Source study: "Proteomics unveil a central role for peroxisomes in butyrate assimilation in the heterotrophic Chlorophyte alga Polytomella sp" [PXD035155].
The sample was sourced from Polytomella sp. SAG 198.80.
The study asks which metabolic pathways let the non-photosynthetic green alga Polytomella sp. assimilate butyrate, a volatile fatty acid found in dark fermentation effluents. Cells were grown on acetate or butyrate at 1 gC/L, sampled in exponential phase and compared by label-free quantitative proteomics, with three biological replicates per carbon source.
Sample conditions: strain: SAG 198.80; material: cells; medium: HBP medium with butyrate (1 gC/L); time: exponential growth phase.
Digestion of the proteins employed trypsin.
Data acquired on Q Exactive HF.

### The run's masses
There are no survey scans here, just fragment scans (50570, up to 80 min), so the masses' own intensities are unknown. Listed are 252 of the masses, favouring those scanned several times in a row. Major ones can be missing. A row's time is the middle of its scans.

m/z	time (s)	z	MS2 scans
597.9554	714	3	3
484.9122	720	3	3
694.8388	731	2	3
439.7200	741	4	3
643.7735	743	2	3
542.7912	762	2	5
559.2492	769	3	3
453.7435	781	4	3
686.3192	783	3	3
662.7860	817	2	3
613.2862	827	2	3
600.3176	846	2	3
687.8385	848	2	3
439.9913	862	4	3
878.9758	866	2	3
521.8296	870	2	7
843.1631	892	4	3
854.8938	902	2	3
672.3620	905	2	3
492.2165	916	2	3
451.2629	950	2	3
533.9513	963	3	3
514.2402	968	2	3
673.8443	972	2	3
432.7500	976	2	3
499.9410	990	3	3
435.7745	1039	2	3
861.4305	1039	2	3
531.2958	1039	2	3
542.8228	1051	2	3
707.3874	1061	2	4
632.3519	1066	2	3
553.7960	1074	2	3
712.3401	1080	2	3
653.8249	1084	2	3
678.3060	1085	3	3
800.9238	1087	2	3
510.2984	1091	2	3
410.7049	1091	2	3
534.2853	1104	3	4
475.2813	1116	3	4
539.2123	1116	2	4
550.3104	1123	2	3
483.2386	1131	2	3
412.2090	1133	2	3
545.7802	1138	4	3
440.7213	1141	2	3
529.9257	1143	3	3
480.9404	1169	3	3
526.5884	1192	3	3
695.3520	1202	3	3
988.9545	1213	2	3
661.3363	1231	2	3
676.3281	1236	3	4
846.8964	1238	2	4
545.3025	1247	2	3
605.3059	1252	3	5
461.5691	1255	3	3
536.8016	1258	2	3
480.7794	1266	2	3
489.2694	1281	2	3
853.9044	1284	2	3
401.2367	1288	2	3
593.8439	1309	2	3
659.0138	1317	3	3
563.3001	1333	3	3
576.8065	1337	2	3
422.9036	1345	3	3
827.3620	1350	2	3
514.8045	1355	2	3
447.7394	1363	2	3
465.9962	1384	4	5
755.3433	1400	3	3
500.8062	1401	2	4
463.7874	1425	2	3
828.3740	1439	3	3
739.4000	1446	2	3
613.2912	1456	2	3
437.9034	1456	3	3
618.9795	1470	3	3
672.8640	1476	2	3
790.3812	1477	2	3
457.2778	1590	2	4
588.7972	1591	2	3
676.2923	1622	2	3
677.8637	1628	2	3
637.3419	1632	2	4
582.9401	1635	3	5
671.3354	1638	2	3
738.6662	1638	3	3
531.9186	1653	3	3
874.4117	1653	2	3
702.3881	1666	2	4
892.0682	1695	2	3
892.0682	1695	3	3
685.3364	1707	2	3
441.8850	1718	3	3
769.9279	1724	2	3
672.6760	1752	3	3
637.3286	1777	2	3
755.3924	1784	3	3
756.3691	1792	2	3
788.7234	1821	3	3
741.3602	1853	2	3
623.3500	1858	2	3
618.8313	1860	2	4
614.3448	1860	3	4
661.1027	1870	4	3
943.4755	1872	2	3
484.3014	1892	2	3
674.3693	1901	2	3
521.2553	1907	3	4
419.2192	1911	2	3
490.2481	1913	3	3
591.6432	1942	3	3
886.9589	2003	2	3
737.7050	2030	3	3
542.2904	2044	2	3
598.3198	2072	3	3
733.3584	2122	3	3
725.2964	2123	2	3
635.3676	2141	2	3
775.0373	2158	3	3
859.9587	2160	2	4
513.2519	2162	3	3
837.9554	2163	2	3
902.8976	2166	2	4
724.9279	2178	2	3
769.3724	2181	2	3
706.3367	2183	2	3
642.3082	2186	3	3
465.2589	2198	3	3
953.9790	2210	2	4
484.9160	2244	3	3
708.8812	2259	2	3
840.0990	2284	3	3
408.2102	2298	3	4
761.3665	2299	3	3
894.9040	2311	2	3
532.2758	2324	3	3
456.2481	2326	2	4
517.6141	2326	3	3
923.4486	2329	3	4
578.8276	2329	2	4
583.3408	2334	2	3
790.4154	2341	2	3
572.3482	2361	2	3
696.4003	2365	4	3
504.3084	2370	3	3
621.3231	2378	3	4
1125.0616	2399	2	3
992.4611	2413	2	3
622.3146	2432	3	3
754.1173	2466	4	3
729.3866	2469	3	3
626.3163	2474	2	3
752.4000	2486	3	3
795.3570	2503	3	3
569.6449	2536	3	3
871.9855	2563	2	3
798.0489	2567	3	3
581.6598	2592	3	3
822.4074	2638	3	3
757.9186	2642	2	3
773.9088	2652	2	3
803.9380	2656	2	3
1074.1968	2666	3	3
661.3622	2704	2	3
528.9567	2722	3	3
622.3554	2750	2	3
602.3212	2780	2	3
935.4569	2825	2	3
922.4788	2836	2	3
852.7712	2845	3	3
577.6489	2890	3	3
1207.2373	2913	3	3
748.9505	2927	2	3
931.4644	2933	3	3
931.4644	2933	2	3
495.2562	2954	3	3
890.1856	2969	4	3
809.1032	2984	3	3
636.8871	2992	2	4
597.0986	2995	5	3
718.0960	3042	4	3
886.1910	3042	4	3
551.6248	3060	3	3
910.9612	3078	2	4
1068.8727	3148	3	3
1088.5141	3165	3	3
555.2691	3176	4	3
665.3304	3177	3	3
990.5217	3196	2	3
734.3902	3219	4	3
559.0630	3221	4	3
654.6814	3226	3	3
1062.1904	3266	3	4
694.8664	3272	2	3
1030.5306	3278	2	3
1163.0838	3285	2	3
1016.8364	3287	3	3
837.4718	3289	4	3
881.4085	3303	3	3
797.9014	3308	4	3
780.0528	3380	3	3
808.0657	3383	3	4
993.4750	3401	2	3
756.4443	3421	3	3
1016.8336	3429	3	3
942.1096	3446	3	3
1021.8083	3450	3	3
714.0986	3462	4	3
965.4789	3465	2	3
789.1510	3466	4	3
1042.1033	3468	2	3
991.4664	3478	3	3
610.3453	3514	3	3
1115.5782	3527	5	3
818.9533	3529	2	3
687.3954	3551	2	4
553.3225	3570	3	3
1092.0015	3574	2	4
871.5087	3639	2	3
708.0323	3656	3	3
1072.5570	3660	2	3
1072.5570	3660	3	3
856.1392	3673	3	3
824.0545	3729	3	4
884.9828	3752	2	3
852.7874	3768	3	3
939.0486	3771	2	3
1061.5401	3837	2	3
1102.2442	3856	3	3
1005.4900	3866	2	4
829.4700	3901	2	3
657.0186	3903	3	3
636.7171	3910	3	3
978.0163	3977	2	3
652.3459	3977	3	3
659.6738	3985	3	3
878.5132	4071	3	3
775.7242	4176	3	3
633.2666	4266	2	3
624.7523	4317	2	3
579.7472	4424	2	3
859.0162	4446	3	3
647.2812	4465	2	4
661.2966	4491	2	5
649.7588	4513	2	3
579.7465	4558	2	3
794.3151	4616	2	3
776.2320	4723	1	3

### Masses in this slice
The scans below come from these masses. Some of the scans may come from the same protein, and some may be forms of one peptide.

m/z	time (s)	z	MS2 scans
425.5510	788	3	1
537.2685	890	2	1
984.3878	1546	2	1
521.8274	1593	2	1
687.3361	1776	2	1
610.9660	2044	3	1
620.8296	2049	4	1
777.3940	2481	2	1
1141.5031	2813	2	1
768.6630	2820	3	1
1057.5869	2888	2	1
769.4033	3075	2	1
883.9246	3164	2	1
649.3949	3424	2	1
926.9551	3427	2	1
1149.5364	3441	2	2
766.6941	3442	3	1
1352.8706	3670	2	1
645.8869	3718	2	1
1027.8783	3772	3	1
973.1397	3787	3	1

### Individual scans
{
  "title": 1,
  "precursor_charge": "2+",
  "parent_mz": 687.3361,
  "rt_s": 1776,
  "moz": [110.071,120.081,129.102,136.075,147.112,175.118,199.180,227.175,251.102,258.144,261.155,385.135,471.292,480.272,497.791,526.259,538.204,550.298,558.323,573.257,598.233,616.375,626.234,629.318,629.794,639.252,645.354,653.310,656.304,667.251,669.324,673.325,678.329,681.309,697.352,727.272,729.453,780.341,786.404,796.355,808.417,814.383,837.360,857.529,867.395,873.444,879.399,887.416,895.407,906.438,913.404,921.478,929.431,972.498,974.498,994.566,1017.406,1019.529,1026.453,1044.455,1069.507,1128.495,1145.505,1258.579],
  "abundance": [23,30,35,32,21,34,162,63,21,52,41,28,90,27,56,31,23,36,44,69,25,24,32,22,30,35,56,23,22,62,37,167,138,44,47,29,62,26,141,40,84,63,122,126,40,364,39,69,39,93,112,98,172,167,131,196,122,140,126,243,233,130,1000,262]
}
Possible sequences: {"QGTDVSIFTYSR": "99%"}
Source protein: pyruvate dehydrogenase (acetyl-transferring) (PPAR00522_LOCUS17302, A0A7S0VAF1, Polytomella parva)
Assignments: 175.12: y1 | 526.26: y4 | 673.33: y5 | 786.40: y6 | 873.44: y7 | 972.50: y8 | 656.30: y5-NH3 | 1069.51: y9-H2O | 385.14: b4-NH3 | 678.33: precursor-H2O^2 | 120.08: imm F | 136.08: imm Y

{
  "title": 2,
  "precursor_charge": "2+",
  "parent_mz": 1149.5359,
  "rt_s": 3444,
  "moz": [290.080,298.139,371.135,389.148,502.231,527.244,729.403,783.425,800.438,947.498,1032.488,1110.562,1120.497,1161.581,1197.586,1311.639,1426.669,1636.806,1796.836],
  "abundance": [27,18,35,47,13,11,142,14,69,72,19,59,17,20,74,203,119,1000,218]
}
Possible sequences: {"EC[+57.0215]VLC[+57.0215]PLDNSYFAPAWLSR": "99%"}
Source protein: Uncharacterized protein (PPAR00522_LOCUS1802, A0A7S0UKM7, Polytomella parva)
Assignments: 729.40: y6 | 800.44: y7 | 947.50: y8 | 1110.56: y9 | 1311.64: y11 | 1426.67: y12 | 1636.81: y14 | 1796.84: y15 | 290.08: b2 | 389.15: b3 | 502.23: b4 | 371.14: b3-H2O | 527.24: internal PLDNS

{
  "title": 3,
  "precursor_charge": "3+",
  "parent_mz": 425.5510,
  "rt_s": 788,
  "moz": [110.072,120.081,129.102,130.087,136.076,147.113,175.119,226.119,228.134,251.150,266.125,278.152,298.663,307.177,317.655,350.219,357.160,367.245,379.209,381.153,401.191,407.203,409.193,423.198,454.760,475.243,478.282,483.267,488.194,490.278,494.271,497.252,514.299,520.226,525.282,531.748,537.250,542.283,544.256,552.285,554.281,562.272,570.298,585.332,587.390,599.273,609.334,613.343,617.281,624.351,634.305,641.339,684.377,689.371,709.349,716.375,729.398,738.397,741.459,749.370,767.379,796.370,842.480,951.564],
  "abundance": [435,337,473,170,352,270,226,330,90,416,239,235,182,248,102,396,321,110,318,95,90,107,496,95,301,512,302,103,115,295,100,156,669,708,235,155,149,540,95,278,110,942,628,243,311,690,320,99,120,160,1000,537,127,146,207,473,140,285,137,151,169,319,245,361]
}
Possible sequences: {"VLHQYPQMMK": "99%"}
Source protein: PUA domain-containing protein (PPAR00522_LOCUS8660, A0A7S0UUF1, Polytomella parva)
Assignments: 147.11: y1 | 278.15: y2 | 409.19: y3 | 537.25: y4 | 634.31: y5 | 317.66: y5^2 | 531.75: y8^2 | 350.22: b3 | 478.28: b4 | 641.34: b5 | 738.40: b6 | 129.10: y1-H2O | 130.09: y1-NH3 | 520.23: y4-NH3 | 617.28: y5-NH3 | 613.34: a5 | 357.16: internal PQM | 379.21: internal LHQ | 110.07: imm H | 136.08: imm Y

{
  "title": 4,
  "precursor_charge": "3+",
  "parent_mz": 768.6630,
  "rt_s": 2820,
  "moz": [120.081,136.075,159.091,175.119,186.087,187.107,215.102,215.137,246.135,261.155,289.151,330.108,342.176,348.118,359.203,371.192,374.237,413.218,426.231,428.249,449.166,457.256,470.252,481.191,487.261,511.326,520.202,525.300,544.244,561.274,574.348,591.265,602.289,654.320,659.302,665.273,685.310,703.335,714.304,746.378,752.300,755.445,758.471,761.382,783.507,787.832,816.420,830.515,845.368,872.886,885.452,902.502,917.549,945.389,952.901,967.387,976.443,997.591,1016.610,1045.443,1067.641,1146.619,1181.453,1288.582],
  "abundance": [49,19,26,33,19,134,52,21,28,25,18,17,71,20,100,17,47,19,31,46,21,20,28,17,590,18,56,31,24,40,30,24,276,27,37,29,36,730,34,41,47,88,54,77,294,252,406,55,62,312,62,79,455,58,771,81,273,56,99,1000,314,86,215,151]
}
Possible sequences: {"DVGQC[+57.0215]GLWENFC[+57.0215]LTDGAPSR + a sodium ion in place of a proton (+21.982 Da) (site open)": "90%"}
Source protein: Uncharacterized protein (PPAR00522_LOCUS1802, A0A7S0UKM7, Polytomella parva)
Assignments: 175.12: y1 | 359.20: y3 | 487.26: y5 | 602.29: y6 | 703.34: y7 | 816.42: y8 | 976.44: y9 | 787.83: y13^2 | 872.89: y15^2 | 952.90: y16^2 | 1045.44: y18^2 | 215.10: b2 | 1181.45: b10 | 342.18: y3-NH3 | 413.22: y4-NH3 | 187.11: a2 | 186.09: internal GQ | 215.14: internal LT | 120.08: imm F | 159.09: imm W

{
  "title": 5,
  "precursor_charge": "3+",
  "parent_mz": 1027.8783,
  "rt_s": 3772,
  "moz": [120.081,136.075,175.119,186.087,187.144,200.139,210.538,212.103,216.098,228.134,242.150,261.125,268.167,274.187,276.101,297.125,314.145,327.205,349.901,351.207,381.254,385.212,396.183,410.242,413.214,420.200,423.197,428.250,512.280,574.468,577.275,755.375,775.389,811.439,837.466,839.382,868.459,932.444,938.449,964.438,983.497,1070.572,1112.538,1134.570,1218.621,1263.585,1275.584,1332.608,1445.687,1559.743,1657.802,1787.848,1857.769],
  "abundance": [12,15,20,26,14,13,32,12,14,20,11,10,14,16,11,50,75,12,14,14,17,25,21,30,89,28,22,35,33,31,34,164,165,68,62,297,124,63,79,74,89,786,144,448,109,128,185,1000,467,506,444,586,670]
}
Possible sequences: {"GQQVVVLSQVLAAEVNIGYEDLHNTEVR with an M+1 precursor": "98%"}
Source protein: Protease Do-like PDZ domain-containing protein (PPAR00522_LOCUS5740, A0A7S0YCR3, Polytomella parva)
Assignments: 175.12: y1 | 274.19: y2 | 755.38: y6 | 868.46: y7 | 983.50: y8 | 1112.54: y9 | 1275.58: y10 | 1332.61: y11 | 1445.69: y12 | 1559.74: y13 | 1787.85: y15 | 186.09: b2 | 314.15: b3 | 413.21: b4 | 512.28: b5 | 297.13: b3-NH3 | 396.18: b4-NH3 | 200.14: internal QV-CO | 216.10: internal SQ | 228.13: internal QV | 428.25: internal VLSQ | 136.08: imm Y

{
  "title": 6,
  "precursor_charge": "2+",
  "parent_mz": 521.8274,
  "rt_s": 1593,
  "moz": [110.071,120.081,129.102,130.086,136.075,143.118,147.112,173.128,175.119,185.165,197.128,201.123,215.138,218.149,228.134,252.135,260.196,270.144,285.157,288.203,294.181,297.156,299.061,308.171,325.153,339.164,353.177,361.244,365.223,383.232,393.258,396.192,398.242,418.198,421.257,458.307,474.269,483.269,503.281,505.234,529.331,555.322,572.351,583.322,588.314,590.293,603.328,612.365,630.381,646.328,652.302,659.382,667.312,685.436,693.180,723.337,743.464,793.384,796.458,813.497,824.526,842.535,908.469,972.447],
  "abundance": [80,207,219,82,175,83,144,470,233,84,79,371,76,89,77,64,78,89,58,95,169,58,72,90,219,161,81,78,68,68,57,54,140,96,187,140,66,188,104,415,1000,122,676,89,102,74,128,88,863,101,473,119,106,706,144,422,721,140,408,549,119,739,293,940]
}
Possible sequences: {"SIVITPATLK": "99%"}
Source protein: Protease Do-like PDZ domain-containing protein (PPAR00522_LOCUS5740, A0A7S0YCR3, Polytomella parva)
Assignments: 147.11: y1 | 260.20: y2 | 361.24: y3 | 529.33: y5 | 630.38: y6 | 743.46: y7 | 842.54: y8 | 201.12: b2 | 129.10: y1-H2O | 130.09: y1-NH3 | 612.37: y6-H2O | 824.53: y8-H2O | 173.13: a2 | 252.14: internal TPA-H2O | 270.14: internal TPA
Apparently also in the isolation window: EVQINGLIR, charge 2, m/z 521.31; its peaks: 175.12: y1 | 288.20: y2 | 458.31: y4 | 572.35: y5 | 685.44: y6 | 813.50: y7

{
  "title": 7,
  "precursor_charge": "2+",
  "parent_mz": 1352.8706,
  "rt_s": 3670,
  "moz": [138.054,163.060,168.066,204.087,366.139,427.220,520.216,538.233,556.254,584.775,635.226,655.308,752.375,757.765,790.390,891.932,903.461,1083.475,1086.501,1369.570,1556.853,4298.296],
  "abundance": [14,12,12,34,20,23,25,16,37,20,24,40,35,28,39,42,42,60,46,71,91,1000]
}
Possible sequences: no reliable match

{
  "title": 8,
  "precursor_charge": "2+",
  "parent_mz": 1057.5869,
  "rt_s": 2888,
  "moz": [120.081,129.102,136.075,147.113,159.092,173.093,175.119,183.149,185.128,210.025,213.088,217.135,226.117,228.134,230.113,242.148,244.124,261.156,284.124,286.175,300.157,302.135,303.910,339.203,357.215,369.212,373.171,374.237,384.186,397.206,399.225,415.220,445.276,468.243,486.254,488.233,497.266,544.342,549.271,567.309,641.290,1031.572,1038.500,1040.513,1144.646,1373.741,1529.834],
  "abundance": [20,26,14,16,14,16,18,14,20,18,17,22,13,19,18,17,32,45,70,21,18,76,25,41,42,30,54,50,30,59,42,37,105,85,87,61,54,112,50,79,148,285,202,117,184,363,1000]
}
Possible sequences: {"ETALAVGVTQLSTADIVAINK": "99%"}
Source protein: PUA domain-containing protein (PPAR00522_LOCUS8660, A0A7S0UUF1, Polytomella parva)
Assignments: 147.11: y1 | 261.16: y2 | 374.24: y3 | 445.28: y4 | 544.34: y5 | 1031.57: y10 | 1144.65: y11 | 1373.74: y13 | 1529.83: y15 | 302.14: b3 | 415.22: b4 | 486.25: b5 | 129.10: y1-H2O | 244.12: y2-NH3 | 357.22: y3-NH3 | 213.09: b2-H2O | 284.12: b3-H2O | 397.21: b4-H2O | 468.24: b5-H2O | 567.31: b6-H2O | 173.09: internal TA | 185.13: internal AL | 228.13: internal IN | 230.11: internal TQ | 242.15: internal QL | 286.18: internal TAL | 300.16: internal ADI | 399.23: internal ADIV

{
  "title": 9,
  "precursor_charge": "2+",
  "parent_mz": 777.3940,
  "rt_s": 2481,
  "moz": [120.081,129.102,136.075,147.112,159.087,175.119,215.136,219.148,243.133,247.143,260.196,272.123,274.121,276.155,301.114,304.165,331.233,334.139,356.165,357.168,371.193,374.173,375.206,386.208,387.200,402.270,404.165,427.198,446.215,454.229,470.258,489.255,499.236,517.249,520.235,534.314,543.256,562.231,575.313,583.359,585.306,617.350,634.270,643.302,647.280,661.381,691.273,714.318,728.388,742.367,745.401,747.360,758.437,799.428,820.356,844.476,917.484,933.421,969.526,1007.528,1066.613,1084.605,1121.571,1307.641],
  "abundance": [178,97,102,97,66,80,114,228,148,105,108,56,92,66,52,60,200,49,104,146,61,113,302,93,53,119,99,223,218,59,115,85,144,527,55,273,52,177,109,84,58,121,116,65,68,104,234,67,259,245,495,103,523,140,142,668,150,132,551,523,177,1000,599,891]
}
Possible sequences: {"VFGENYVQEIVEK": "99%"}
Source protein: Pyridoxal phosphate homeostasis protein (PPAR00522_LOCUS21237, A0A7S0VPC5, Polytomella parva)
Assignments: 147.11: y1 | 276.16: y2 | 617.35: y5 | 745.40: y6 | 844.48: y7 | 1007.53: y8 | 1121.57: y9 | 1307.64: y11 | 247.14: b2 | 304.17: b3 | 129.10: y1-H2O | 728.39: y6-NH3 | 219.15: a2 | 301.11: internal GEN | 334.14: internal FGE | 371.19: internal QEI | 470.26: internal VQEI | 520.24: internal YVQE | 120.08: imm F | 136.08: imm Y

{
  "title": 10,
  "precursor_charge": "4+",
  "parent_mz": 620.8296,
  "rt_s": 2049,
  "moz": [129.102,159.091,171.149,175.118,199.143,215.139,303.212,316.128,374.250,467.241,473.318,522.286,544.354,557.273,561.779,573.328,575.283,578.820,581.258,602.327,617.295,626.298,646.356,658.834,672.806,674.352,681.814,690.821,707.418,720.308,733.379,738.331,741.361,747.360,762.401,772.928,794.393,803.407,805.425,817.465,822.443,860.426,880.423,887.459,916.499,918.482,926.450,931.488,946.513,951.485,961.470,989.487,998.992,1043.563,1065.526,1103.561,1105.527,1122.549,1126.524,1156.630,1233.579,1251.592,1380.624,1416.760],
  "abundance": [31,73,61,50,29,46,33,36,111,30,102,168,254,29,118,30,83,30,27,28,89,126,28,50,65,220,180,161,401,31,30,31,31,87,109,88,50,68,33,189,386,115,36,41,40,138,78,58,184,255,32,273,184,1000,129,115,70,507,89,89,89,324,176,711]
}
Possible sequences: {"VVATLC[+57.0215]YEKPYLPEC[+57.0215]LQLKR": "99%"}
Source protein: Uncharacterized protein (PPAR00522_LOCUS1802, A0A7S0UKM7, Polytomella parva)
Assignments: 175.12: y1 | 303.21: y2 | 544.35: y4 | 817.47: y6 | 946.51: y7 | 1043.56: y8 | 522.29: y8^2 | 1156.63: y9 | 578.82: y9^2 | 1416.76: y11 | 772.93: y12^2 | 998.99: y15^2 | 199.14: b2 | 171.15: a2 | 741.36: internal PEC[+57.0215]LQL
Apparently also in the isolation window: DKSIMVWEIEEGNEDYAVAKR, charge 4, m/z 621.30; its peaks: 374.25: y3 | 473.32: y4 | 575.28: b5 | 674.35: b6 | 707.42: y6 | 822.44: y7 | 860.43: b7 | 951.49: y8 | 1065.53: y9 | 1122.55: y10 | 1251.59: y11 | 1380.62: y12

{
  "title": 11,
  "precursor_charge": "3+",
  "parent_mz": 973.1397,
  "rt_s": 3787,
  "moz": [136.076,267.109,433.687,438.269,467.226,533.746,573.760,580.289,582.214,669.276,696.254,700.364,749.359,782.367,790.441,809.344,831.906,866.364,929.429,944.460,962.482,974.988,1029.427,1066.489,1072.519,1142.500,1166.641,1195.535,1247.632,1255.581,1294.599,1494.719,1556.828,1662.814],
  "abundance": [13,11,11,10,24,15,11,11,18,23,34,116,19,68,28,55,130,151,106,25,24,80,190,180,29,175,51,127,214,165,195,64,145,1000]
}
Possible sequences: {"HEDAENIGYIIPATVVEHFISDYER": "99%"}
Source protein: Protease Do-like PDZ domain-containing protein (PPAR00522_LOCUS5740, A0A7S0YCR3, Polytomella parva)
Assignments: 467.23: y3 | 669.28: y5 | 782.37: y6 | 929.43: y7 | 1066.49: y8 | 533.75: y8^2 | 1195.54: y9 | 1294.60: y10 | 1494.72: y12 | 1662.81: y14 | 831.91: y14^2 | 267.11: b2 | 582.21: b5 | 696.25: b6 | 809.34: b7 | 866.36: b8 | 433.69: b8^2 | 1029.43: b9 | 1142.50: b10 | 1255.58: b11 | 136.08: imm Y

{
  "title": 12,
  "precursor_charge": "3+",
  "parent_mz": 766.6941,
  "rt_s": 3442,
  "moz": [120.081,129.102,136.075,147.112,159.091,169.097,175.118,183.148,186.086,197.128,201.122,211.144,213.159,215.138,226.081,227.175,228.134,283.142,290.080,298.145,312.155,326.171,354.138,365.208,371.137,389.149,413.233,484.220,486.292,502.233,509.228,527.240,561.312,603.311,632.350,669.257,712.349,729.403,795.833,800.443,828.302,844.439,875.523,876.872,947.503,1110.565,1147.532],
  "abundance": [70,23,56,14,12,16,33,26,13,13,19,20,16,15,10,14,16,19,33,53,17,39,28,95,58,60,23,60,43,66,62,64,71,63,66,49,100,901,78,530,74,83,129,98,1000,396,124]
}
Same neutral mass as scan 2, in a different charge state and at about the same time. The peaks in common include scan 2's b2, b3, b4, y6, y7, y8 and y9.
Possible sequences: {"EC[+57.0215]VLC[+57.0215]PLDNSYFAPAWLSR": "99%"}
Source protein: Uncharacterized protein (PPAR00522_LOCUS1802, A0A7S0UKM7, Polytomella parva)
Assignments: 175.12: y1 | 561.31: y4 | 632.35: y5 | 729.40: y6 | 365.21: y6^2 | 800.44: y7 | 947.50: y8 | 1110.57: y9 | 290.08: b2 | 389.15: b3 | 502.23: b4 | 371.14: b3-H2O | 484.22: b4-H2O | 169.10: internal AP | 183.15: internal PL-CO | 201.12: internal LS | 211.14: internal PL | 213.16: internal VL | 326.17: internal PLD | 120.08: imm F | 136.08: imm Y | 159.09: imm W

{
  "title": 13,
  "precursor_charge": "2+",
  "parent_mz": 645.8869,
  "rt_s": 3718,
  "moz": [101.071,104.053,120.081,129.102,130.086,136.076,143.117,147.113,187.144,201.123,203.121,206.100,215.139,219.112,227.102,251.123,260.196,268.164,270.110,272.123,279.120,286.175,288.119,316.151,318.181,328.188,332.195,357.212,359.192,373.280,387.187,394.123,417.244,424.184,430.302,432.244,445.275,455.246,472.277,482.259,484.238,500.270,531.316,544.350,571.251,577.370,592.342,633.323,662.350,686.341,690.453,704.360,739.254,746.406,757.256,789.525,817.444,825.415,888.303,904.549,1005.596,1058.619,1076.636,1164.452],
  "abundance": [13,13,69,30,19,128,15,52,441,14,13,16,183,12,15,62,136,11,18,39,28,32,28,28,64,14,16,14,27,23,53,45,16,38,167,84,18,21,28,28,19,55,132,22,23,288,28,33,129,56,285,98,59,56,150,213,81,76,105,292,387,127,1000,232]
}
Possible sequences: {"TLATDVLFGLIK": "99%"}
Source protein: RNA helicase (PPAR00522_LOCUS7690, A0A7S0UT96, Polytomella parva)
Assignments: 147.11: y1 | 260.20: y2 | 373.28: y3 | 430.30: y4 | 577.37: y5 | 690.45: y6 | 789.53: y7 | 904.55: y8 | 1005.60: y9 | 1076.64: y10 | 215.14: b2 | 286.18: b3 | 129.10: y1-H2O | 130.09: y1-NH3 | 1058.62: y10-H2O | 268.16: b3-H2O | 484.24: b5-H2O | 187.14: a2 | 270.11: internal ATD-H2O | 288.12: internal ATD | 316.15: internal TDV | 318.18: internal LFG | 328.19: internal DVL | 387.19: internal ATDV | 120.08: imm F

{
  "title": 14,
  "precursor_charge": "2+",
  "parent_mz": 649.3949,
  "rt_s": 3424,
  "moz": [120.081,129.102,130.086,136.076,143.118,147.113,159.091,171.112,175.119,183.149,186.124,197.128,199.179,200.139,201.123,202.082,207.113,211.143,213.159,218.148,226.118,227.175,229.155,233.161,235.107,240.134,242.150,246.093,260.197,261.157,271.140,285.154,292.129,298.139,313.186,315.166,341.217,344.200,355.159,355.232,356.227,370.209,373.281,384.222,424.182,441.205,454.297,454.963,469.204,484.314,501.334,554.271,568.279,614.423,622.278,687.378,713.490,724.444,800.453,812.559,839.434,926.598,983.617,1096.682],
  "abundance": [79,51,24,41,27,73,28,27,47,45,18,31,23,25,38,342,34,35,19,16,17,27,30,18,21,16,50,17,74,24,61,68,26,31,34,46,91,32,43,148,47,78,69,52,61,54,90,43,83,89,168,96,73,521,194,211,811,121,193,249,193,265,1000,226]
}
Possible sequences: {"SNLGNVVLQLLK": "99%"}
Source protein: RNA helicase (PPAR00522_LOCUS7690, A0A7S0UT96, Polytomella parva)
Assignments: 147.11: y1 | 260.20: y2 | 373.28: y3 | 501.33: y4 | 614.42: y5 | 713.49: y6 | 812.56: y7 | 926.60: y8 | 983.62: y9 | 202.08: b2 | 315.17: b3 | 129.10: y1-H2O | 130.09: y1-NH3 | 484.31: y4-NH3 | 298.14: b3-NH3 | 355.16: b4-NH3 | 469.20: b5-NH3 | 143.12: internal LG-CO | 171.11: internal LG | 199.18: internal LL-CO | 213.16: internal VL | 227.18: internal LL | 242.15: internal LQ | 271.14: internal GNV | 285.15: internal NLG | 313.19: internal NVV | 341.22: internal VLQ | 355.23: internal LQL | 370.21: internal GNVV | 384.22: internal LGNV

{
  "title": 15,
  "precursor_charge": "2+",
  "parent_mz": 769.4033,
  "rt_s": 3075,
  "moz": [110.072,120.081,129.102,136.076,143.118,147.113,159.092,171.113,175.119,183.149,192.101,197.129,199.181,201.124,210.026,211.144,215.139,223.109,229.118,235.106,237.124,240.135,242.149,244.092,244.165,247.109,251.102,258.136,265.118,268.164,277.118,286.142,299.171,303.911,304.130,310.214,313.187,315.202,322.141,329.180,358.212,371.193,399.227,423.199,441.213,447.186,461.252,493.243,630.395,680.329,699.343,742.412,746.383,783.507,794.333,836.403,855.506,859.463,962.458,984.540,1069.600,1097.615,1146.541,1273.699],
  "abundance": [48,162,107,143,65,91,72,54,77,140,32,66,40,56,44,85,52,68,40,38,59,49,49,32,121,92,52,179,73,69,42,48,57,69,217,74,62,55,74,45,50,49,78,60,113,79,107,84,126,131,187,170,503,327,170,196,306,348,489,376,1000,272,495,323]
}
Possible sequences: {"YTGFPILGVEWQK": "99%"}
Source protein: Protease Do-like PDZ domain-containing protein (PPAR00522_LOCUS5740, A0A7S0YCR3, Polytomella parva)
Assignments: 147.11: y1 | 461.25: y3 | 746.38: y6 | 859.46: y7 | 1069.60: y9 | 1273.70: y11 | 265.12: b2 | 322.14: b3 | 129.10: y1-H2O | 247.11: b2-H2O | 304.13: b3-H2O | 237.12: a2 | 286.14: internal GVE | 358.21: internal FPI | 399.23: internal LGVE | 120.08: imm F | 136.08: imm Y | 159.09: imm W

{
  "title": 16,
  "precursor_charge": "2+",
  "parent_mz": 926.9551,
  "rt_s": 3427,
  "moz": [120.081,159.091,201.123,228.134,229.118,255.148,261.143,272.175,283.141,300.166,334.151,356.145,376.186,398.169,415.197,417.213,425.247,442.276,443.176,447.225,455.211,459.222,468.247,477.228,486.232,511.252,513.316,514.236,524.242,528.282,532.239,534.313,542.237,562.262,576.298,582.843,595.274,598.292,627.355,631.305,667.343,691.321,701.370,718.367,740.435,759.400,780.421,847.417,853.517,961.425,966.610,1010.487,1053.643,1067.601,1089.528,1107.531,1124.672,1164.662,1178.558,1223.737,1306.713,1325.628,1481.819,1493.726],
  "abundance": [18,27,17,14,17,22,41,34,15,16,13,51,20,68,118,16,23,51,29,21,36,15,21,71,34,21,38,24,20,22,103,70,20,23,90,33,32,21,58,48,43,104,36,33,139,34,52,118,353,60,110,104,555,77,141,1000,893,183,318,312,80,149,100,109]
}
Possible sequences: {"WLDLFAPYGVDVSQDK": "99%"}
Source protein: Uncharacterized protein (PPAR00522_LOCUS1068, A0A7S0UJR2, Polytomella parva)
Assignments: 477.23: y4 | 576.30: y5 | 691.32: y6 | 847.42: y8 | 1010.49: y9 | 1107.53: y10 | 1178.56: y11 | 1325.63: y12 | 300.17: b2 | 415.20: b3 | 528.28: b4 | 459.22: y4-H2O | 1089.53: y10-H2O | 272.18: a2 | 376.19: internal DLF | 417.21: internal PYGV | 447.23: internal DLFA | 532.24: internal PYGVD | 631.31: internal PYGVDV | 120.08: imm F | 159.09: imm W
Apparently also in the isolation window: GESPEEVASILLNAPGLR, charge 2, m/z 926.49; its peaks: 442.28: y4 | 513.32: y5 | 627.36: y6 | 740.44: y7 | 966.61: y9 | 1053.64: y10 | 1124.67: y11

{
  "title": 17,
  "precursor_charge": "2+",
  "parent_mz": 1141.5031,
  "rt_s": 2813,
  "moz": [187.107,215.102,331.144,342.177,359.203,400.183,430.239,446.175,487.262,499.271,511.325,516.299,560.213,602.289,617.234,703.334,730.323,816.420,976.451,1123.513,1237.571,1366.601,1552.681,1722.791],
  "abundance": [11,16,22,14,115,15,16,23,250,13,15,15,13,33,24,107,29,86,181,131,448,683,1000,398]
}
Compared with scan 4, this peptide measures about 21.98 Da lighter. The peaks in common include that scan's b2, y3, y5, y6, y7, y8 and y9.
Possible sequences: {"DVGQC[+57.0215]GLWENFC[+57.0215]LTDGAPSR": "99%"}
Source protein: Uncharacterized protein (PPAR00522_LOCUS1802, A0A7S0UKM7, Polytomella parva)
Assignments: 359.20: y3 | 430.24: y4 | 487.26: y5 | 602.29: y6 | 703.33: y7 | 816.42: y8 | 976.45: y9 | 1123.51: y10 | 1237.57: y11 | 1366.60: y12 | 1552.68: y13 | 1722.79: y15 | 215.10: b2 | 400.18: b4 | 560.21: b5 | 617.23: b6 | 730.32: b7 | 342.18: y3-NH3 | 187.11: a2 | 331.14: internal C[+57.0215]GL

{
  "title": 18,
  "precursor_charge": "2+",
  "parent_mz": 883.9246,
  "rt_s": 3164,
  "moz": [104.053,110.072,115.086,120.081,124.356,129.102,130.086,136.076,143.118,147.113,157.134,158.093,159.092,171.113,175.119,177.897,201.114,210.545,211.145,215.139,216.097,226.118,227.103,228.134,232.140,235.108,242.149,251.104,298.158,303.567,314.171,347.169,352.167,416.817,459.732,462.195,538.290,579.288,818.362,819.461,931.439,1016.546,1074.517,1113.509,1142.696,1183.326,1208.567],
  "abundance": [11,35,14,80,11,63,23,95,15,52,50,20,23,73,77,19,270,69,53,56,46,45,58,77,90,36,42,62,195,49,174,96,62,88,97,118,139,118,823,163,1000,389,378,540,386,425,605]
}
Possible sequences: {"ALEMLNYLGAIDDDGR with an M+1 precursor": "99%"}
Source protein: RNA helicase (PPAR00522_LOCUS7690, A0A7S0UT96, Polytomella parva)
Assignments: 175.12: y1 | 232.14: y2 | 347.17: y3 | 462.20: y4 | 818.36: y8 | 931.44: y9 | 1208.57: y11 | 314.17: b3 | 158.09: y1-NH3 | 157.13: a2 | 143.12: internal LG-CO | 171.11: internal LG | 228.13: internal LN | 242.15: internal LGA | 104.05: imm M | 136.08: imm Y

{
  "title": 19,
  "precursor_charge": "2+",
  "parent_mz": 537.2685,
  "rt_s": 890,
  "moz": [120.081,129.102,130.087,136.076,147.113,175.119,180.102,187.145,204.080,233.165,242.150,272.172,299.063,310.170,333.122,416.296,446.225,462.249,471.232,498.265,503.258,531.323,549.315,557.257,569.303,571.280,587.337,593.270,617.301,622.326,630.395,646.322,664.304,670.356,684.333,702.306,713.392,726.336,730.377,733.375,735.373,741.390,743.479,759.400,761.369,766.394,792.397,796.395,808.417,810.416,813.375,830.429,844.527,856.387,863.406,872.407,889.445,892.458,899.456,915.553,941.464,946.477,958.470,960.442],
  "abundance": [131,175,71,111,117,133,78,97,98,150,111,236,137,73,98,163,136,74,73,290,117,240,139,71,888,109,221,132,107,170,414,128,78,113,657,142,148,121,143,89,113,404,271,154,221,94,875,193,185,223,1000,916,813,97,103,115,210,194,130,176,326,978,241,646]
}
Possible sequences: {"IFEDAPEPR": "99%"}
Source protein: RNA helicase (PPAR00522_LOCUS7690, A0A7S0UT96, Polytomella parva)
Assignments: 175.12: y1 | 272.17: y2 | 498.27: y4 | 569.30: y5 | 684.33: y6 | 813.38: y7 | 960.44: y8 | 233.17: a2 | 120.08: imm F

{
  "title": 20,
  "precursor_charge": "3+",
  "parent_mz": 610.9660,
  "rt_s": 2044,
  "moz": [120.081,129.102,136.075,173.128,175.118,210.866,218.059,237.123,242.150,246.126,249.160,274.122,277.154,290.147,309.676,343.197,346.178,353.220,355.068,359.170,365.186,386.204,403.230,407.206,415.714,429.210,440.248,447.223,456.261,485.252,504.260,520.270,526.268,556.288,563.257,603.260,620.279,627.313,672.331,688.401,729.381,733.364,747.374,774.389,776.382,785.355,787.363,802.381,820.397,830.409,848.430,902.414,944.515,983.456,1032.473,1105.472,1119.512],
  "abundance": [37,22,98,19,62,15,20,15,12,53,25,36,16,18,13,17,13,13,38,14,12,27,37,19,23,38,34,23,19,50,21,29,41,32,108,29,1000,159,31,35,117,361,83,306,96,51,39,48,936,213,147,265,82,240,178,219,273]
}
Possible sequences: {"C[+57.0215]LKPFTTYSLGC[+57.0215]LDR": "99%"}
Source protein: Uncharacterized protein (PPAR00522_LOCUS1802, A0A7S0UKM7, Polytomella parva)
Assignments: 175.12: y1 | 290.15: y2 | 403.23: y3 | 563.26: y4 | 620.28: y5 | 733.36: y6 | 820.40: y7 | 983.46: y8 | 274.12: b2 | 747.37: b6 | 848.43: b7 | 386.20: y3-NH3 | 603.26: y5-NH3 | 802.38: y7-H2O | 729.38: b6-H2O | 365.19: b6-H2O^2 | 415.71: b7-H2O^2 | 246.13: a2 | 218.06: internal GC[+57.0215] | 346.18: internal PFT | 447.22: internal PFTT | 120.08: imm F | 136.08: imm Y

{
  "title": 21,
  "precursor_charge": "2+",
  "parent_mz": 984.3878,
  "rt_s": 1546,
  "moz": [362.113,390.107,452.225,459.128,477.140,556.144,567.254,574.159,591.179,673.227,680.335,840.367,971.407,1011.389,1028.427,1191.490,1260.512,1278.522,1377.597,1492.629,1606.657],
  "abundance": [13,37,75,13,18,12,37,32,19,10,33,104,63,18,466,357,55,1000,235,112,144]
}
Possible sequences: {"NSC[+57.0215]NDVSYGMC[+57.0215]IDNYR": "99%"}
Source protein: Uncharacterized protein (PPAR00522_LOCUS1802, A0A7S0UKM7, Polytomella parva)
Assignments: 452.23: y3 | 567.25: y4 | 680.34: y5 | 840.37: y6 | 971.41: y7 | 1028.43: y8 | 1191.49: y9 | 1278.52: y10 | 1377.60: y11 | 1492.63: y12 | 1606.66: y13 | 362.11: b3 | 591.18: b5 | 1260.51: y10-H2O | 459.13: b4-NH3 | 574.16: b5-NH3 | 673.23: b6-NH3 | 390.11: internal C[+57.0215]ND | 477.14: internal SC[+57.0215]ND

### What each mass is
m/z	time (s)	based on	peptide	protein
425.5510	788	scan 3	VLHQYPQMMK	PUA domain-containing protein (A0A7S0UUF1)
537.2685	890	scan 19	IFEDAPEPR	RNA helicase (A0A7S0UT96)
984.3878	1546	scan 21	NSC[+57.0215]NDVSYGMC[+57.0215]IDNYR	Uncharacterized protein (A0A7S0UKM7)
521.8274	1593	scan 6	SIVITPATLK	Protease Do-like PDZ domain-containing protein (A0A7S0YCR3)
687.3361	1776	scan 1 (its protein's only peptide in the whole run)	QGTDVSIFTYSR	pyruvate dehydrogenase (acetyl-transferring) (A0A7S0VAF1) (rests on one peptide)
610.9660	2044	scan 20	C[+57.0215]LKPFTTYSLGC[+57.0215]LDR	Uncharacterized protein (A0A7S0UKM7)
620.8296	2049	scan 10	VVATLC[+57.0215]YEKPYLPEC[+57.0215]LQLKR	Uncharacterized protein (A0A7S0UKM7)
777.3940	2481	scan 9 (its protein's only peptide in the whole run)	VFGENYVQEIVEK	Pyridoxal phosphate homeostasis protein (A0A7S0VPC5) (rests on one peptide)
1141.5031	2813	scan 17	DVGQC[+57.0215]GLWENFC[+57.0215]LTDGAPSR	Uncharacterized protein (A0A7S0UKM7)
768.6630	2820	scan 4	DVGQC[+57.0215]GLWENFC[+57.0215]LTDGAPSR with a sodium ion in place of a proton (+21.982 Da) (unlocalised)	Uncharacterized protein (A0A7S0UKM7)
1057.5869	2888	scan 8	ETALAVGVTQLSTADIVAINK	PUA domain-containing protein (A0A7S0UUF1)
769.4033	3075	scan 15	YTGFPILGVEWQK	Protease Do-like PDZ domain-containing protein (A0A7S0YCR3)
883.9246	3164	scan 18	ALEMLNYLGAIDDDGR with an M+1 precursor	RNA helicase (A0A7S0UT96)
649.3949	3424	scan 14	SNLGNVVLQLLK	RNA helicase (A0A7S0UT96)
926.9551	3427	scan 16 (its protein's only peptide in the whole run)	WLDLFAPYGVDVSQDK	Uncharacterized protein (A0A7S0UJR2) (rests on one peptide)
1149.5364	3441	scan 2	EC[+57.0215]VLC[+57.0215]PLDNSYFAPAWLSR	Uncharacterized protein (A0A7S0UKM7)
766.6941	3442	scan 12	EC[+57.0215]VLC[+57.0215]PLDNSYFAPAWLSR	Uncharacterized protein (A0A7S0UKM7)
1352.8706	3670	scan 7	unlabelled	-
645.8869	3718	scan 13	TLATDVLFGLIK	RNA helicase (A0A7S0UT96)
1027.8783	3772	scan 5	GQQVVVLSQVLAAEVNIGYEDLHNTEVR with an M+1 precursor	Protease Do-like PDZ domain-containing protein (A0A7S0YCR3)
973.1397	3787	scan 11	HEDAENIGYIIPATVVEHFISDYER	Protease Do-like PDZ domain-containing protein (A0A7S0YCR3)

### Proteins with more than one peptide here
- Scans 2, 4, 10, 12, 17, 20 and 21: 5 peptides of Uncharacterized protein (PPAR00522_LOCUS1802, A0A7S0UKM7, Polytomella parva). These scans cover residues 33-51, 92-127 and 171-205 of its 347 residues.
- Scans 3 and 8: 2 peptides of PUA domain-containing protein (PPAR00522_LOCUS8660, A0A7S0UUF1, Polytomella parva). These scans cover residues 86-95 and 143-163 of its 184 residues.
- Scans 5, 6, 11 and 15: 4 peptides of Protease Do-like PDZ domain-containing protein (PPAR00522_LOCUS5740, A0A7S0YCR3, Polytomella parva). These scans cover residues 37-46, 299-323, 327-339 and 496-523 of its 571 residues.
- Scans 13, 14, 18 and 19: 4 peptides of RNA helicase (PPAR00522_LOCUS7690, A0A7S0UT96, Polytomella parva). These scans cover residues 168-179, 301-309, 405-416 and 439-454 of its 701 residues.